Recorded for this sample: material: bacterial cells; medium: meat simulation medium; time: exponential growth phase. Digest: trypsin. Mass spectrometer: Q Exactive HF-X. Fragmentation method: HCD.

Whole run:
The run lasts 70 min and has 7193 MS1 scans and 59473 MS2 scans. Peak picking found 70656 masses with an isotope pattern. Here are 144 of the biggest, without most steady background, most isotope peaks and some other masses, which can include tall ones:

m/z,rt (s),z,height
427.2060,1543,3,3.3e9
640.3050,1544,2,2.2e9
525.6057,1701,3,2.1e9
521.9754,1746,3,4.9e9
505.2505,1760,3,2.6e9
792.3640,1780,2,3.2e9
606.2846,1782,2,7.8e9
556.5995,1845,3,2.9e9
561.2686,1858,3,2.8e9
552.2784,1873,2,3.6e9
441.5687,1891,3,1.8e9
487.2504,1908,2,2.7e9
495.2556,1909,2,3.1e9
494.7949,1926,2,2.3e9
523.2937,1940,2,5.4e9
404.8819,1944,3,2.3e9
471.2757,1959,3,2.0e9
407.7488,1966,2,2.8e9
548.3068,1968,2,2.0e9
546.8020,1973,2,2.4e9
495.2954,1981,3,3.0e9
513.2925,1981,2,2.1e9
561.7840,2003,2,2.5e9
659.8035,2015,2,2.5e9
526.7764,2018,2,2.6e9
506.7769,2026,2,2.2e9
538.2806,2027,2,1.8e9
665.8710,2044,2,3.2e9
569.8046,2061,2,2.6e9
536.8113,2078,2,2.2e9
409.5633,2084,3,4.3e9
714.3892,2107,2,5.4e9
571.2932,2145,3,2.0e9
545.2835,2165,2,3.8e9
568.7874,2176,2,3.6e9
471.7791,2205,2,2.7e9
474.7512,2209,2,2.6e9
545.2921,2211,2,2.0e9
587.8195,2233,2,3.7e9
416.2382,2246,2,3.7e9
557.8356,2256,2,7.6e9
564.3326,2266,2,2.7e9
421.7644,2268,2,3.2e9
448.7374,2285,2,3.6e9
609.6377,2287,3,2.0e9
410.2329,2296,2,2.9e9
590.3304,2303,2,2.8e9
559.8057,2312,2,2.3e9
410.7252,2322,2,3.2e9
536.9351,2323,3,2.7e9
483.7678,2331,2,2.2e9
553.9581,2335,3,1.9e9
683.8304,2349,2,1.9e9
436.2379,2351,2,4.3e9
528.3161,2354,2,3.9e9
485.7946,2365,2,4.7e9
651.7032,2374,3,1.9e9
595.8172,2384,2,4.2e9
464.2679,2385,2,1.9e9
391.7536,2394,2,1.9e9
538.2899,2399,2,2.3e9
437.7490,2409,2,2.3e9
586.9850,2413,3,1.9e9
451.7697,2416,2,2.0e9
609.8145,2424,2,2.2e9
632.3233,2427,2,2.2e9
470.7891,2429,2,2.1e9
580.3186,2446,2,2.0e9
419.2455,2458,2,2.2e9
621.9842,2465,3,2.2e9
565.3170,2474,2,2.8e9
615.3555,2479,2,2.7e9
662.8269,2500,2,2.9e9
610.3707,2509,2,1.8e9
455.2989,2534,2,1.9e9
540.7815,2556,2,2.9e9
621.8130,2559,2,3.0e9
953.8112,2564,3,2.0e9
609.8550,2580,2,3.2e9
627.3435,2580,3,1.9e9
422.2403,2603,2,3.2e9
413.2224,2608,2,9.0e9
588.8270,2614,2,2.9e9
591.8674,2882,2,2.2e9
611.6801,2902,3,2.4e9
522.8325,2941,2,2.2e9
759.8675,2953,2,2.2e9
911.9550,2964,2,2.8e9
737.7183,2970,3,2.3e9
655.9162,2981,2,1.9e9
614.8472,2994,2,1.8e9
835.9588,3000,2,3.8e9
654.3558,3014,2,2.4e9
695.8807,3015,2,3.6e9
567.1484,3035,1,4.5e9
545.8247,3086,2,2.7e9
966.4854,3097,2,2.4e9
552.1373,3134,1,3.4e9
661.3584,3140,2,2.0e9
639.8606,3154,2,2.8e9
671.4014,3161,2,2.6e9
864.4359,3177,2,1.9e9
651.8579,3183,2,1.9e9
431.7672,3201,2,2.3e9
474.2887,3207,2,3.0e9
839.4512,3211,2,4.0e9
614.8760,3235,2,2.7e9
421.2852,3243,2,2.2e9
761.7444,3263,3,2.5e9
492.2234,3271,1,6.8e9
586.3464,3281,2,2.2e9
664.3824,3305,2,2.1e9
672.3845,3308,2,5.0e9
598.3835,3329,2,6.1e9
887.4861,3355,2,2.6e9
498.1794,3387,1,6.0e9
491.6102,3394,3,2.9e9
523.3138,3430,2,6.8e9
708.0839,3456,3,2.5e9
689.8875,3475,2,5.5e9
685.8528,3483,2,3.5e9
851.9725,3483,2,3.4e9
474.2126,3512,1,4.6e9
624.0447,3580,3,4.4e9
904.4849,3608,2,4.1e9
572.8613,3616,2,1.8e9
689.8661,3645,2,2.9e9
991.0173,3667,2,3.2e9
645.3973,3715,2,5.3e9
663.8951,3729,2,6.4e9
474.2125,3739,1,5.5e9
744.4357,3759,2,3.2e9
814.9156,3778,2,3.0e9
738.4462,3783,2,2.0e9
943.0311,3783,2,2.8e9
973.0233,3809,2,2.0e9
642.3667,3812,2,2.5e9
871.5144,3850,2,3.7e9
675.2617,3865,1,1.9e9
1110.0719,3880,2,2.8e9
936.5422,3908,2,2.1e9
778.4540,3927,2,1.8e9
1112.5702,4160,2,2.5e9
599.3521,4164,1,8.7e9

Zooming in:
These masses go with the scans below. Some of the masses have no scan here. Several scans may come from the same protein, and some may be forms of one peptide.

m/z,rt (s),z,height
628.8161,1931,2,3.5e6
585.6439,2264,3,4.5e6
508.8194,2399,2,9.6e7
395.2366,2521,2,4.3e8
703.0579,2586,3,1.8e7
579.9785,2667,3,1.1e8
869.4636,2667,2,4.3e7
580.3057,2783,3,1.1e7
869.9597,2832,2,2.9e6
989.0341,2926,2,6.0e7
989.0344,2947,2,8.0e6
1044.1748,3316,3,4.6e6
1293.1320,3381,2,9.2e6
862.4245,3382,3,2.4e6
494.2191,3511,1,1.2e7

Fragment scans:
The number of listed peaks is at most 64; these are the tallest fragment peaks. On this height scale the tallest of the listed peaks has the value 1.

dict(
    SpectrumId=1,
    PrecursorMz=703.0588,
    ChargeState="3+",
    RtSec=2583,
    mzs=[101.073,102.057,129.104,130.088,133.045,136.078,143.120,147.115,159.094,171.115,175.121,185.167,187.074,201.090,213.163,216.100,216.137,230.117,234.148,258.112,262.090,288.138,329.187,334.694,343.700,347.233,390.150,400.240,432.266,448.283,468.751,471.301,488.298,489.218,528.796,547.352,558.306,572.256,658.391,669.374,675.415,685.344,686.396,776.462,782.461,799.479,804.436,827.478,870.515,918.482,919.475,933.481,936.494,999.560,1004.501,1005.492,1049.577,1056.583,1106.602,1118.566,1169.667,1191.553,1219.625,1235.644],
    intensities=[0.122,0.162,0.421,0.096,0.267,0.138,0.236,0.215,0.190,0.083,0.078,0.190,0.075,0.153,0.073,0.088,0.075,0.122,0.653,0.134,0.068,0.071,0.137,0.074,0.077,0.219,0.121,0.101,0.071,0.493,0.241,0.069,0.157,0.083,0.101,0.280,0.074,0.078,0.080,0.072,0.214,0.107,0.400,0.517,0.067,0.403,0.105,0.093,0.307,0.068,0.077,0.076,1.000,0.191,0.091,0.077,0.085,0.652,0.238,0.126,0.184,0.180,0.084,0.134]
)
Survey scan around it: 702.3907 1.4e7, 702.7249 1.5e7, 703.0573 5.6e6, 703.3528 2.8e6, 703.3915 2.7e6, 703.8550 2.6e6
Ion assignments: 936.494 [y8], 234.148 [y2], 1056.583 [b10], 776.462 [y7], 448.283 [y4], 129.104 [y1-H2O], 799.479 [b7], 686.396 [b6], 870.515 [b8], 547.352 [y5], 133.045 [imm(C(cam))], 468.751 [y8^2+], 1106.602 [y10], 143.120 [int. GI-CO], 347.233 [y3], 147.115 [y1], 675.415 [y6], 999.560 [b9], 1169.667 [b11], 102.057 [imm(E)], 201.090 [int. AE], 329.187 [int. SQL], 258.112 [int. AEG], 1235.644 [y11], 230.117 [int. TQ], 101.073 [imm(Q)], 390.150 [int. C[Carbamidomethyl]TQ], 400.240 [b7^2+], 528.796 [b10^2+], 130.088 [y1-NH3], 216.100 [int. QS], 1049.577 [y9], 171.115 [int. GI], 489.218 [int. C[Carbamidomethyl]TQV], 658.391 [y6-NH3], 343.700 [b6^2+], 919.475 [y8-NH3], 187.074 [int. EG], 216.137 [y2-H2O], 334.694 [b6-H2O^2+], 471.301 [b4], 262.090 [int. C[Carbamidomethyl]T], 918.482 [y8-H2O]
Sequence: KLTQSQLAEGIC[Carbamidomethyl]TQVTISK selected as M+2, 99%

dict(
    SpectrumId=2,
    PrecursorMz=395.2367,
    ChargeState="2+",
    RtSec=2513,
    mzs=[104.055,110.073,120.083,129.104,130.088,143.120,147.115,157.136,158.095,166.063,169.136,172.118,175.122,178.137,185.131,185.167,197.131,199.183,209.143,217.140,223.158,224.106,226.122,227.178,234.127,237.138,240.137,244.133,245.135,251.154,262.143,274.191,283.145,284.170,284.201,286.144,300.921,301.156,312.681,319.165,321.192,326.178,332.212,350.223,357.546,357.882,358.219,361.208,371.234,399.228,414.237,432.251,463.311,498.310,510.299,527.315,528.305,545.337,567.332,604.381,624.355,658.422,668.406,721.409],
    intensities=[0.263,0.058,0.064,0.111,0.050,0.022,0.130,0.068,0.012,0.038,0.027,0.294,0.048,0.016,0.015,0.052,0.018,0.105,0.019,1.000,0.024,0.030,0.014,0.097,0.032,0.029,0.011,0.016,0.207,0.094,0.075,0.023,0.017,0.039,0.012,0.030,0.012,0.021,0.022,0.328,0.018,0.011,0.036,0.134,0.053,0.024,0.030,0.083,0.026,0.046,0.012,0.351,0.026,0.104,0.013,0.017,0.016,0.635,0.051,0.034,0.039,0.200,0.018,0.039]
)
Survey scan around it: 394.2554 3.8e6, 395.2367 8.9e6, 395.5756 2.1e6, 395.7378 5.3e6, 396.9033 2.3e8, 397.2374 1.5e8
Ion assignments: 217.140 [a2], 545.337 [y5], 432.251 [y4], 319.165 [y3], 104.055 [imm(M)], 245.135 [b2], 658.422 [y6], 147.115 [y1], 129.104 [y1-H2O], 199.183 [int. II-CO], 227.178 [int. II], 262.143 [y2], 130.088 [y1-NH3], 399.228 [int. ILGD], 358.219 [b3], 286.144 [int. LGD], 301.156 [y3-H2O], 528.305 [y5-NH3], 244.133 [y2-H2O], 414.237 [y4-H2O], 284.201 [int. ILG]
Sequence: MIILGDK, 99%

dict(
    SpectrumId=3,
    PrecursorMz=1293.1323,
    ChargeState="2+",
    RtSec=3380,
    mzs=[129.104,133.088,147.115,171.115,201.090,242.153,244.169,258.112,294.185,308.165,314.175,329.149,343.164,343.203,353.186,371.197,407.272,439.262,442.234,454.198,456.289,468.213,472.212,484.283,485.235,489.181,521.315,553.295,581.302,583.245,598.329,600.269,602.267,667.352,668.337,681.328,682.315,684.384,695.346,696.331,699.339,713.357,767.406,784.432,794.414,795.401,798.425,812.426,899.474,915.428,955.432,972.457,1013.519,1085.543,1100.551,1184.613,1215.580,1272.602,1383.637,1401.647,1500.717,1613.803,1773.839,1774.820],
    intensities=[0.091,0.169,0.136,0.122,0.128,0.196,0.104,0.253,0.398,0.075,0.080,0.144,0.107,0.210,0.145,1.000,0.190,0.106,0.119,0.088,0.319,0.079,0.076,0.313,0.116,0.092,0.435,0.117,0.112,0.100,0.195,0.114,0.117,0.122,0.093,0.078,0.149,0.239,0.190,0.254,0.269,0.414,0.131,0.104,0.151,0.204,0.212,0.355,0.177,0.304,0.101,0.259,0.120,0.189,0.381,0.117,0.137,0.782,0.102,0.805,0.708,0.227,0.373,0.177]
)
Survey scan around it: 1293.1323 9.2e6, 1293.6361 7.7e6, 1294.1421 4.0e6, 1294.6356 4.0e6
Ion assignments: 371.197 [b4], 1401.647 [y12], 1272.602 [y11], 1500.717 [y13], 521.315 [y4], 713.357 [b7], 294.185 [y2], 1100.551 [y9], 1773.839 [y15], 812.426 [b8], 456.289 [a5], 484.283 [b5], 972.457 [b9], 696.331 [b7-NH3], 258.112 [int. GAE], 684.384 [y5], 1613.803 [y14], 798.425 [y6], 343.203 [a4], 795.401 [b8-NH3], 242.153 [b3], 598.329 [b6], 695.346 [b7-H2O], 407.272 [y3], 1085.543 [b10], 899.474 [y7], 794.414 [b8-H2O], 353.186 [b4-H2O], 329.149 [int. NDV], 1215.580 [y10], 147.115 [y1], 201.090 [int. AE], 171.115 [b2], 667.352 [y5-NH3], 1013.519 [y8], 442.234 [int. INDV], 1184.613 [b11], 581.302 [b6-NH3], 343.164 [int. IND], 784.432 [a8], 1383.637 [y12-H2O], 955.432 [b9-NH3], 489.181 [int. NDVC[Carbamidomethyl]], 129.104 [y1-H2O], 314.175 [int. AEI], 472.212 [int. EIND]
Sequence: LGAEINDVC[Carbamidomethyl]IVEGDSNTNYNLFK, 99%

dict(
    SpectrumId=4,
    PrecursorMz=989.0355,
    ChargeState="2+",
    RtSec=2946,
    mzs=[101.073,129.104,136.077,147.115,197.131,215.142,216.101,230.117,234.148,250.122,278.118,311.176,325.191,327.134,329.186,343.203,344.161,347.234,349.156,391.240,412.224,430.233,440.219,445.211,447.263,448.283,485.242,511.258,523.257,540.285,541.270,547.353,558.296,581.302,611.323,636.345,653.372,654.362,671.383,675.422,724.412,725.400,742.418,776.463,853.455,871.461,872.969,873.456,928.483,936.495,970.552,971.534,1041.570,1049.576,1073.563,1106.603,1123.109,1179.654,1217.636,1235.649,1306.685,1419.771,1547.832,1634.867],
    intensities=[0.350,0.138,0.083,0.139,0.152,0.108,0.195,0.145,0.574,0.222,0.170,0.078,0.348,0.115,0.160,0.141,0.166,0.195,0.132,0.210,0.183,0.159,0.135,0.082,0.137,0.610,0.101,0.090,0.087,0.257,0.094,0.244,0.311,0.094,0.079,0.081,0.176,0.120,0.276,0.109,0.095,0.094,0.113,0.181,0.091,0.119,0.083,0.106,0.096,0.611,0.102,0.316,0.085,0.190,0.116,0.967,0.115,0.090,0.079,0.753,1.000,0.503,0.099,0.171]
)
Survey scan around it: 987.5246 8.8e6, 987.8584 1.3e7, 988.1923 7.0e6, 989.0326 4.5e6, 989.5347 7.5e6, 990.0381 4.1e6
Ion assignments: 1306.685 [y12], 1106.603 [y10], 1235.649 [y11], 936.495 [y8], 448.283 [y4], 234.148 [y2], 1419.771 [y13], 101.073 [imm(Q)], 325.191 [b3-H2O], 558.296 [b5], 671.383 [b6], 540.285 [b5-H2O], 547.353 [y5], 347.234 [y3], 216.101 [int. QS], 1049.576 [y9], 412.224 [b4-H2O], 776.463 [y7], 653.372 [b6-H2O], 1634.867 [y15], 344.161 [int. QSQ], 329.186 [int. SQL], 430.233 [b4], 197.131 [b2-H2O], 230.117 [int. TQ], 343.203 [b3], 147.115 [y1], 129.104 [y1-H2O], 871.461 [b8], 742.418 [b7], 215.142 [b2], 873.456 [y16-NH3^2+], 1547.832 [y14], 928.483 [b9], 724.412 [b7-H2O], 725.400 [b7-NH3], 541.270 [b5-NH3], 853.455 [b8-H2O], 1041.570 [b10], 445.211 [int. TQSQ], 1217.636 [y11-H2O], 311.176 [int. SQL-H2O]
Sequence: LTQSQLAEGIC[Carbamidomethyl]TQVTISK, 99%

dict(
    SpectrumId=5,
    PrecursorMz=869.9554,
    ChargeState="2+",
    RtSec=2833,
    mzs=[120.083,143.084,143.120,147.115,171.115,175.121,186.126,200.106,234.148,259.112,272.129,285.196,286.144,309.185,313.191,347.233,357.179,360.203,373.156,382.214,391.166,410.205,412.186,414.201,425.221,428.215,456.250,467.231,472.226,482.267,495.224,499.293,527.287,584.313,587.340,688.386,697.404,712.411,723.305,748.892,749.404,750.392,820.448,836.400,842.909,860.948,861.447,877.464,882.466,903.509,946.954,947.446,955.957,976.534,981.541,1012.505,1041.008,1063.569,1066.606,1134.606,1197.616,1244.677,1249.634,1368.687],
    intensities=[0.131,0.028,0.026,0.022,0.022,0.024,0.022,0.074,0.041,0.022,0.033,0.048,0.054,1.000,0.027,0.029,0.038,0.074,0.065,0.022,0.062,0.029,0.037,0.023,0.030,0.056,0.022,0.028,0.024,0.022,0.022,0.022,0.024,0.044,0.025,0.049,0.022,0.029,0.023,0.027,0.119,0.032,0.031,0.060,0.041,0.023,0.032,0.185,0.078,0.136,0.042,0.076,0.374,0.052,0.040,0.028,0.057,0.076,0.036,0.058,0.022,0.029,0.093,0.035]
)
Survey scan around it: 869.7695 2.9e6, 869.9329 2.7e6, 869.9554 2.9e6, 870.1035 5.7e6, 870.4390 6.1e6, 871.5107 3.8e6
Ion assignments: 903.509 [y8], 836.400 [b7], 688.386 [y6-NH3], 234.148 [y2], 861.447 [precursor-NH3^2+], 1244.677 [y11], 347.233 [y3], 467.231 [b8^2+], 748.892 [y13^2+], 860.948 [precursor-H2O^2+], 495.224 [b4], 147.115 [y1]
Sequence: IEN[Deamidated]HNNIPTMNILSK, 80%

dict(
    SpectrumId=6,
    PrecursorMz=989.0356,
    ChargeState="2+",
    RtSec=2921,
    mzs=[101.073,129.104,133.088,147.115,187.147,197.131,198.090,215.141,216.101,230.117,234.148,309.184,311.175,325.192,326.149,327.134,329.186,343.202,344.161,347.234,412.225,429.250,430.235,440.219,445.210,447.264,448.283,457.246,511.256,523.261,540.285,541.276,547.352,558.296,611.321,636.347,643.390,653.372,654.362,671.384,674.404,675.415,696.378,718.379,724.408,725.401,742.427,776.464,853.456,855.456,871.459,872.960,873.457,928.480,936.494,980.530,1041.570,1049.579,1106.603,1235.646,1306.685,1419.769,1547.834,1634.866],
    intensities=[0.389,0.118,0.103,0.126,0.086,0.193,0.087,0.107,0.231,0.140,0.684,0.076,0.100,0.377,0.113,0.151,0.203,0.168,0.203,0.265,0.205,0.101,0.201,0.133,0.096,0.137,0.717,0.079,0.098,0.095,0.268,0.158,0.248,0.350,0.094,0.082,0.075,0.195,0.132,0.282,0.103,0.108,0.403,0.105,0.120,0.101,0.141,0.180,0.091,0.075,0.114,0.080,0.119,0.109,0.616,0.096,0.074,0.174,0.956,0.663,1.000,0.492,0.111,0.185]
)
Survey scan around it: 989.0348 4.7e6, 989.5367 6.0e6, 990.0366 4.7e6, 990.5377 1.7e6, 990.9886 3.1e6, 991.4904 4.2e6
The same precursor as scan 4 and at about the same time. Shared peaks include that scan's y8, y9, y10, y11, y12, y13, y14 and y15.
Ion assignments: 1306.685 [y12], 1106.603 [y10], 448.283 [y4], 234.148 [y2], 1235.646 [y11], 936.494 [y8], 1419.769 [y13], 101.073 [imm(Q)], 325.192 [b3-H2O], 558.296 [b5], 671.384 [b6], 540.285 [b5-H2O], 347.234 [y3], 547.352 [y5], 216.101 [int. QS], 412.225 [b4-H2O], 344.161 [int. QSQ], 329.186 [int. SQL], 430.235 [b4], 653.372 [b6-H2O], 197.131 [b2-H2O], 1634.866 [y15], 776.464 [y7], 1049.579 [y9], 343.202 [b3], 230.117 [int. TQ], 147.115 [y1], 724.408 [b7-H2O], 873.457 [y16-NH3^2+], 129.104 [y1-H2O], 871.459 [b8], 326.149 [int. QSQ-H2O], 1547.834 [y14], 928.480 [b9], 675.415 [y6], 215.141 [b2], 311.175 [int. SQL-H2O], 445.210 [int. TQSQ], 853.456 [b8-H2O], 198.090 [int. QS-H2O], 187.147 [a2], 872.960 [y16-H2O^2+], 457.246 [int. QSQL], 643.390 [a6], 1041.570 [b10]
Sequence: LTQSQLAEGIC[Carbamidomethyl]TQVTISK, 99%

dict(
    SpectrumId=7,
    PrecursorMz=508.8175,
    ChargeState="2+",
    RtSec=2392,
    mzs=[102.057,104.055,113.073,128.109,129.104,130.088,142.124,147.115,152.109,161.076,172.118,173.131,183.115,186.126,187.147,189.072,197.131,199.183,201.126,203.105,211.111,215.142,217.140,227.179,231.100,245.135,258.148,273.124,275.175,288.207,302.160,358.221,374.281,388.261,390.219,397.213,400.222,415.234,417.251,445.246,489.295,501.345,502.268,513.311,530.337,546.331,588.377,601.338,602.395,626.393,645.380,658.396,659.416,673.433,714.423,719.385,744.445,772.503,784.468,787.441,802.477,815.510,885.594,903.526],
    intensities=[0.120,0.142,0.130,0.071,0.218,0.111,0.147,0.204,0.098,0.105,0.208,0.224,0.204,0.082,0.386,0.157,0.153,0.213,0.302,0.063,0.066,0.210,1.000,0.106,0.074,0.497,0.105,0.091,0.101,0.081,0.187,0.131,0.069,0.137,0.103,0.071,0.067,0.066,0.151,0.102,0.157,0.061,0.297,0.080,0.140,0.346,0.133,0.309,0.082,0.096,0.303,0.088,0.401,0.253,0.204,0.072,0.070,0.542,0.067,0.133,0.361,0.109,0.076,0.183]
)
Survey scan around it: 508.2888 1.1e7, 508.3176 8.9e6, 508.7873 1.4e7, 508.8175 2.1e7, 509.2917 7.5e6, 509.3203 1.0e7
Compared with scan 2, the neutral mass is about 227.16 Da heavier. The peaks in common include that scan's b2, b3 and y1. Shifted by that mass: scan 2's y3 to 546.331 (y5 here), y4 to 659.416 (y6 here), y5 to 772.503 (y7 here), y6 to 885.594 (y8 here).
Ion assignments: 217.140 [a2], 772.503 [y7], 245.135 [b2], 659.416 [y6], 546.331 [y5], 129.104 [y1-H2O], 147.115 [y1], 104.055 [imm(M)], 358.221 [b3], 130.088 [y1-NH3], 885.594 [y8], 374.281 [y3], 400.222 [int. GDKV]
Sequence: MIILGDKVK, 99%
Probably co-isolated: LTEATLLQK, 2+, precursor 508.81. Ions: 215.142 [b2], 275.175 [y2], 388.261 [y3], 501.345 [y4], 602.395 [y5], 673.433 [y6], 802.477 [y7], 903.526 [y8]

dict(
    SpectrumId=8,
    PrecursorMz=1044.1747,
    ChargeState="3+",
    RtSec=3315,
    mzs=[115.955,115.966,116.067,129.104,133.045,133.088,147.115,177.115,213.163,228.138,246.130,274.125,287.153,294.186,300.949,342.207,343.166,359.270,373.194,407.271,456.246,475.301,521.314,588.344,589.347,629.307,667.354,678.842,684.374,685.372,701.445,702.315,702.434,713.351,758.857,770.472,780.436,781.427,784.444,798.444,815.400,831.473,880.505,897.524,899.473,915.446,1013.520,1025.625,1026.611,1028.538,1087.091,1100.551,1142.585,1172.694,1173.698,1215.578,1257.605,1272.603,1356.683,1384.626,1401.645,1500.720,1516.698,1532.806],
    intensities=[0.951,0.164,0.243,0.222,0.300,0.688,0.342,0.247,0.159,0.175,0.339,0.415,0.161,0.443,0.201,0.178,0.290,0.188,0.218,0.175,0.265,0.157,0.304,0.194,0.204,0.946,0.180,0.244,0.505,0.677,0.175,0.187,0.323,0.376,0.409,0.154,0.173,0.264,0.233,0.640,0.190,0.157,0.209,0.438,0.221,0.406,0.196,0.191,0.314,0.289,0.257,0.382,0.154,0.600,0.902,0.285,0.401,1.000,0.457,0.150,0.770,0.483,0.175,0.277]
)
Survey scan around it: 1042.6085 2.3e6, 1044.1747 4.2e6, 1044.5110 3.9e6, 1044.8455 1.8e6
Ion assignments: 1272.603 [y11], 629.307 [b11^2+], 1401.645 [y12], 685.372 [y5 isotope], 684.374 [y5], 1500.720 [y13], 1356.683 [b12], 294.186 [y2], 274.125 [b2], 758.857 [b13^2+], 915.446 [b8], 1257.605 [b11], 1100.551 [y9], 147.115 [y1], 246.130 [a2], 521.314 [y4], 133.045 [imm(C(cam))], 343.166 [int. IND], 1028.538 [b9], 1215.578 [y10], 678.842 [b12^2+], 129.104 [y1-H2O], 899.473 [y7], 373.194 [int. VC[Carbamidomethyl]I], 1013.520 [y8], 815.400 [b14^2+], 667.354 [y5-NH3], 342.207 [int. IVE], 407.271 [y3], 1516.698 [b13], 228.138 [int. IN], 213.163 [int. IV], 1142.585 [b10], 1384.626 [y12-NH3]
Sequence: IC[Carbamidomethyl]DRLGAEINDVC[Carbamidomethyl]IVEGDSNTNYNLFK selected as M+1, 99%

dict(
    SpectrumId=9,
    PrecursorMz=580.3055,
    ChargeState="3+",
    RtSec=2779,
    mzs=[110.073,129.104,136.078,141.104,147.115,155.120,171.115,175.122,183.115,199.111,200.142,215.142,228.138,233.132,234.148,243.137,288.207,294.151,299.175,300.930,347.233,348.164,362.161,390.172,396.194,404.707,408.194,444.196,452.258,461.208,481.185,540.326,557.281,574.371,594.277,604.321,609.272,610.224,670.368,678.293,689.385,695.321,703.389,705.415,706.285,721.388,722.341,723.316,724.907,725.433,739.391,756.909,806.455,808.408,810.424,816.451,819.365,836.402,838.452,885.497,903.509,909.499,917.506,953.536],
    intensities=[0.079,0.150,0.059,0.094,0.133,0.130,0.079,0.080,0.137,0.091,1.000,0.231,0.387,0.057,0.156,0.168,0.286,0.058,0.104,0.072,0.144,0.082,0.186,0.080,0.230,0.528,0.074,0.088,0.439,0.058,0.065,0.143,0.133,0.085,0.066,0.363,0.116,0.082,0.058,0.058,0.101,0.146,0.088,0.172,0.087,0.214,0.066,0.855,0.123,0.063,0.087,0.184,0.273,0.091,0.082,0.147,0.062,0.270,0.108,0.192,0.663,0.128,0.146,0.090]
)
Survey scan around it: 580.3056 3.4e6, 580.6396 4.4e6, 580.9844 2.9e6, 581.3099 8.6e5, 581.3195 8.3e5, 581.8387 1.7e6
Ion assignments: 723.316 [b6], 903.509 [y8], 452.258 [y8^2+], 806.455 [y7], 836.402 [b7], 215.142 [a2], 885.497 [y8-H2O], 362.161 [b6^2+], 243.137 [b2], 234.148 [y2], 129.104 [y1-H2O], 695.321 [a6], 347.233 [y3], 147.115 [y1], 557.281 [int. PTMNI], 609.272 [b5], 808.408 [a7], 444.196 [int. PTMN], 706.285 [b6-NH3], 110.073 [imm(H)], 481.185 [int. N[Deamidated]HNN], 670.368 [int. PTMNIL]
Sequence: IEN[Deamidated]HNNIPTMNILSK, 55% / IENHN[Deamidated]NIPTMNILSK, 35%
Too few site-determining ions to place the modification firmly.

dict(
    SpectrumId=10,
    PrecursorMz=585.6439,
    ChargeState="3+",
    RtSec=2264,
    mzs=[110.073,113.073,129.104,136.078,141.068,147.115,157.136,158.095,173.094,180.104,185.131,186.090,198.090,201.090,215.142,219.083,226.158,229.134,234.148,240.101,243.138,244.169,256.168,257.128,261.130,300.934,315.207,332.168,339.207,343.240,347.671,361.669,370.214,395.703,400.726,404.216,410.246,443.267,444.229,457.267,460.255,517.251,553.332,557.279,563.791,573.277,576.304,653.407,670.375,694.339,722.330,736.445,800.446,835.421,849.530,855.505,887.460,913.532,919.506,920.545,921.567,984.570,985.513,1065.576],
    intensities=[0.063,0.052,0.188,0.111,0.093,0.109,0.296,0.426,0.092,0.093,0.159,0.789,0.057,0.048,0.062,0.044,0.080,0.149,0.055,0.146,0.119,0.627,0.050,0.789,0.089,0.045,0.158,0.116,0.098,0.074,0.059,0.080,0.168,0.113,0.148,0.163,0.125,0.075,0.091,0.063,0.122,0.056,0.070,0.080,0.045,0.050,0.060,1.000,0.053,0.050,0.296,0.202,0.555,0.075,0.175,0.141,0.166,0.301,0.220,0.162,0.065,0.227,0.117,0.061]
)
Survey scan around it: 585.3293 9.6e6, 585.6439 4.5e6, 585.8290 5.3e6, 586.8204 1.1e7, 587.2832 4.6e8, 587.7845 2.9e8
Ion assignments: 722.330 [b6], 919.506 [y8], 129.104 [y1-H2O], 855.505 [y8-CH4SO], 460.255 [y8^2+], 243.138 [b2], 147.115 [y1], 361.669 [b6^2+], 835.421 [b7], 110.073 [imm(H)], 215.142 [a2], 234.148 [y2], 694.339 [a6]
Sequence: IENHNNIPTM[Oxidation]NILSK selected as M+1, 80%

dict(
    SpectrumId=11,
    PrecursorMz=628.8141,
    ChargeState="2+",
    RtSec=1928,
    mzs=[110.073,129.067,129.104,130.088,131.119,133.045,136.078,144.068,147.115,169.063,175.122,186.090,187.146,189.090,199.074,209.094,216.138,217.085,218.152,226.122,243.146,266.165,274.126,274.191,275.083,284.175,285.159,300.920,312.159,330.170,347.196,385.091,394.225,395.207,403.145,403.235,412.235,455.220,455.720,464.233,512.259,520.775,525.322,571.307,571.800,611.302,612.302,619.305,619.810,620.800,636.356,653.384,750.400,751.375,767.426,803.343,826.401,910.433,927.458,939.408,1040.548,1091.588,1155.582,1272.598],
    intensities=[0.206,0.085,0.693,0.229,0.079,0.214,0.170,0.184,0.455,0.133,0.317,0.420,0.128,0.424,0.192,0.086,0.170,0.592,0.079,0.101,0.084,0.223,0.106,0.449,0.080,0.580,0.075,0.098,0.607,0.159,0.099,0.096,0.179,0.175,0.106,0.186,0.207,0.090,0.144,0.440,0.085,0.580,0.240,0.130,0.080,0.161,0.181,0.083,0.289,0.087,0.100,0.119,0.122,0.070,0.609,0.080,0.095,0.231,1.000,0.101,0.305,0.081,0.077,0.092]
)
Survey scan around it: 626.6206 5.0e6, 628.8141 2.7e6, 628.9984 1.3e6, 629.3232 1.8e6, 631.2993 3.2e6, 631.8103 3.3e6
Ion assignments: 927.458 [y7], 129.104 [y1-H2O], 767.426 [y6], 312.159 [b3-H2O], 217.085 [b2], 284.175 [y2], 520.775 [y8^2+], 147.115 [y1], 464.233 [y7^2+], 189.090 [a2], 1040.548 [y8], 619.810 [precursor-H2O^2+], 525.322 [y4], 910.433 [y7-NH3], 130.088 [y1-NH3], 266.165 [y2-H2O], 133.045 [imm(C(cam))], 412.235 [y3], 110.073 [imm(H)], 199.074 [b2-H2O], 394.225 [y3-H2O], 395.207 [y3-NH3], 330.170 [b3], 455.720 [y7-NH3^2+], 750.400 [y6-NH3], 653.384 [y5], 403.145 [int. C[Carbamidomethyl]NQ], 274.126 [int. LC[Carbamidomethyl]], 636.356 [y5-NH3], 512.259 [y8-NH3^2+], 275.083 [int. C[Carbamidomethyl]N]
Sequence: DTLC[Carbamidomethyl]NQLQHK, 99%

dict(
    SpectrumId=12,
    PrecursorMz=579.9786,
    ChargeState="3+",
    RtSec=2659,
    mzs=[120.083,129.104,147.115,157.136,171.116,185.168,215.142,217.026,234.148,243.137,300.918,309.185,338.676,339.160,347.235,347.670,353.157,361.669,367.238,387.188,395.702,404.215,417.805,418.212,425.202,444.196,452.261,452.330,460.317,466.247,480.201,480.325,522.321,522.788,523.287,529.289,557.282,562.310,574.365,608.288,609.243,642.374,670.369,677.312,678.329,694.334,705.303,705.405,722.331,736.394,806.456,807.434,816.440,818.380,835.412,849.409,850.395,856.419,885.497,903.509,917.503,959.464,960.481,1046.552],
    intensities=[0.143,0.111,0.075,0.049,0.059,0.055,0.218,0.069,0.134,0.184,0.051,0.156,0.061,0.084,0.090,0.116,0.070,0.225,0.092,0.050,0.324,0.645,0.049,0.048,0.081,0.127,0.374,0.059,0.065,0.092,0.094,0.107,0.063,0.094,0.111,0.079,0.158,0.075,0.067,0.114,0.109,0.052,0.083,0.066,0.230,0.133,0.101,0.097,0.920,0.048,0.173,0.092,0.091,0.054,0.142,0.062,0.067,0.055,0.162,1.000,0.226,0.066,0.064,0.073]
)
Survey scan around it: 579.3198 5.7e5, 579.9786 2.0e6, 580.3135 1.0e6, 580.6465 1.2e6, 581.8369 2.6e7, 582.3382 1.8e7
Ion assignments: 903.509 [y8], 722.331 [b6], 452.261 [y8^2+], 361.669 [b6^2+], 215.142 [a2], 243.137 [b2], 806.456 [y7], 885.497 [y8-H2O], 557.282 [int. PTMNI], 835.412 [b7], 234.148 [y2], 694.334 [a6], 444.196 [int. PTMN], 608.288 [b5], 129.104 [y1-H2O], 705.303 [b6-NH3], 705.405 [y6], 480.201 [int. NHNN], 347.235 [y3], 670.369 [int. PTMNIL], 147.115 [y1], 353.157 [b6-NH3^2+], 574.365 [y5], 460.317 [y4], 818.380 [b7-NH3], 418.212 [b7^2+]
Sequence: IENHNNIPTMNILSK, 99%

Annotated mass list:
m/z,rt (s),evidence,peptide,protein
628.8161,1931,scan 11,DTLC[Carbamidomethyl]NQLQHK,Helix-turn-helix transcriptional regulator (A0A2R8A313)
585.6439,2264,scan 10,IENHNNIPTM[Oxidation]NILSK selected as M+1 (uncertain),"Helix-turn-helix transcriptional regulator (A0A2R8A313), if the peptide is right"
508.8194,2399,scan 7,MIILGDKVK,Helix-turn-helix transcriptional regulator (A0A2R8A313)
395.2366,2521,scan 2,MIILGDK,Helix-turn-helix transcriptional regulator (A0A2R8A313)
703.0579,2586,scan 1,KLTQSQLAEGIC[Carbamidomethyl]TQVTISK selected as M+2,Helix-turn-helix transcriptional regulator (A0A2R8A313)
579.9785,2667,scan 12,IENHNNIPTMNILSK,Helix-turn-helix transcriptional regulator (A0A2R8A313)
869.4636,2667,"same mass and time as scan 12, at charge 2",IENHNNIPTMNILSK,Helix-turn-helix transcriptional regulator (A0A2R8A313)
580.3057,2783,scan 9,IEN[Deamidated]HNNIPTMNILSK (site uncertain),Helix-turn-helix transcriptional regulator (A0A2R8A313)
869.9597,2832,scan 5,IEN[Deamidated]HNNIPTMNILSK (uncertain),"Helix-turn-helix transcriptional regulator (A0A2R8A313), if the peptide is right"
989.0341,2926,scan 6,LTQSQLAEGIC[Carbamidomethyl]TQVTISK,Helix-turn-helix transcriptional regulator (A0A2R8A313)
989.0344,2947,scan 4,LTQSQLAEGIC[Carbamidomethyl]TQVTISK,Helix-turn-helix transcriptional regulator (A0A2R8A313)
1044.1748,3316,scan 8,IC[Carbamidomethyl]DRLGAEINDVC[Carbamidomethyl]IVEGDSNTNYNLFK selected as M+1,Helix-turn-helix transcriptional regulator (A0A2R8A313)
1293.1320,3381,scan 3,LGAEINDVC[Carbamidomethyl]IVEGDSNTNYNLFK,Helix-turn-helix transcriptional regulator (A0A2R8A313)
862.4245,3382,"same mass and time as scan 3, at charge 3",LGAEINDVC[Carbamidomethyl]IVEGDSNTNYNLFK,Helix-turn-helix transcriptional regulator (A0A2R8A313)
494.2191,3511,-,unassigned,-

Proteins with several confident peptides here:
- Scans 1, 2, 3, 4, 6, 7, 8, 9, 11 and 12: 8 peptides of Helix-turn-helix transcriptional regulator (CKN69_05805, A0A2R8A313). These scans cover residues 1-9, 16-76 and 79-88 of its 292 residues. Scans 5 and 10 may belong here too.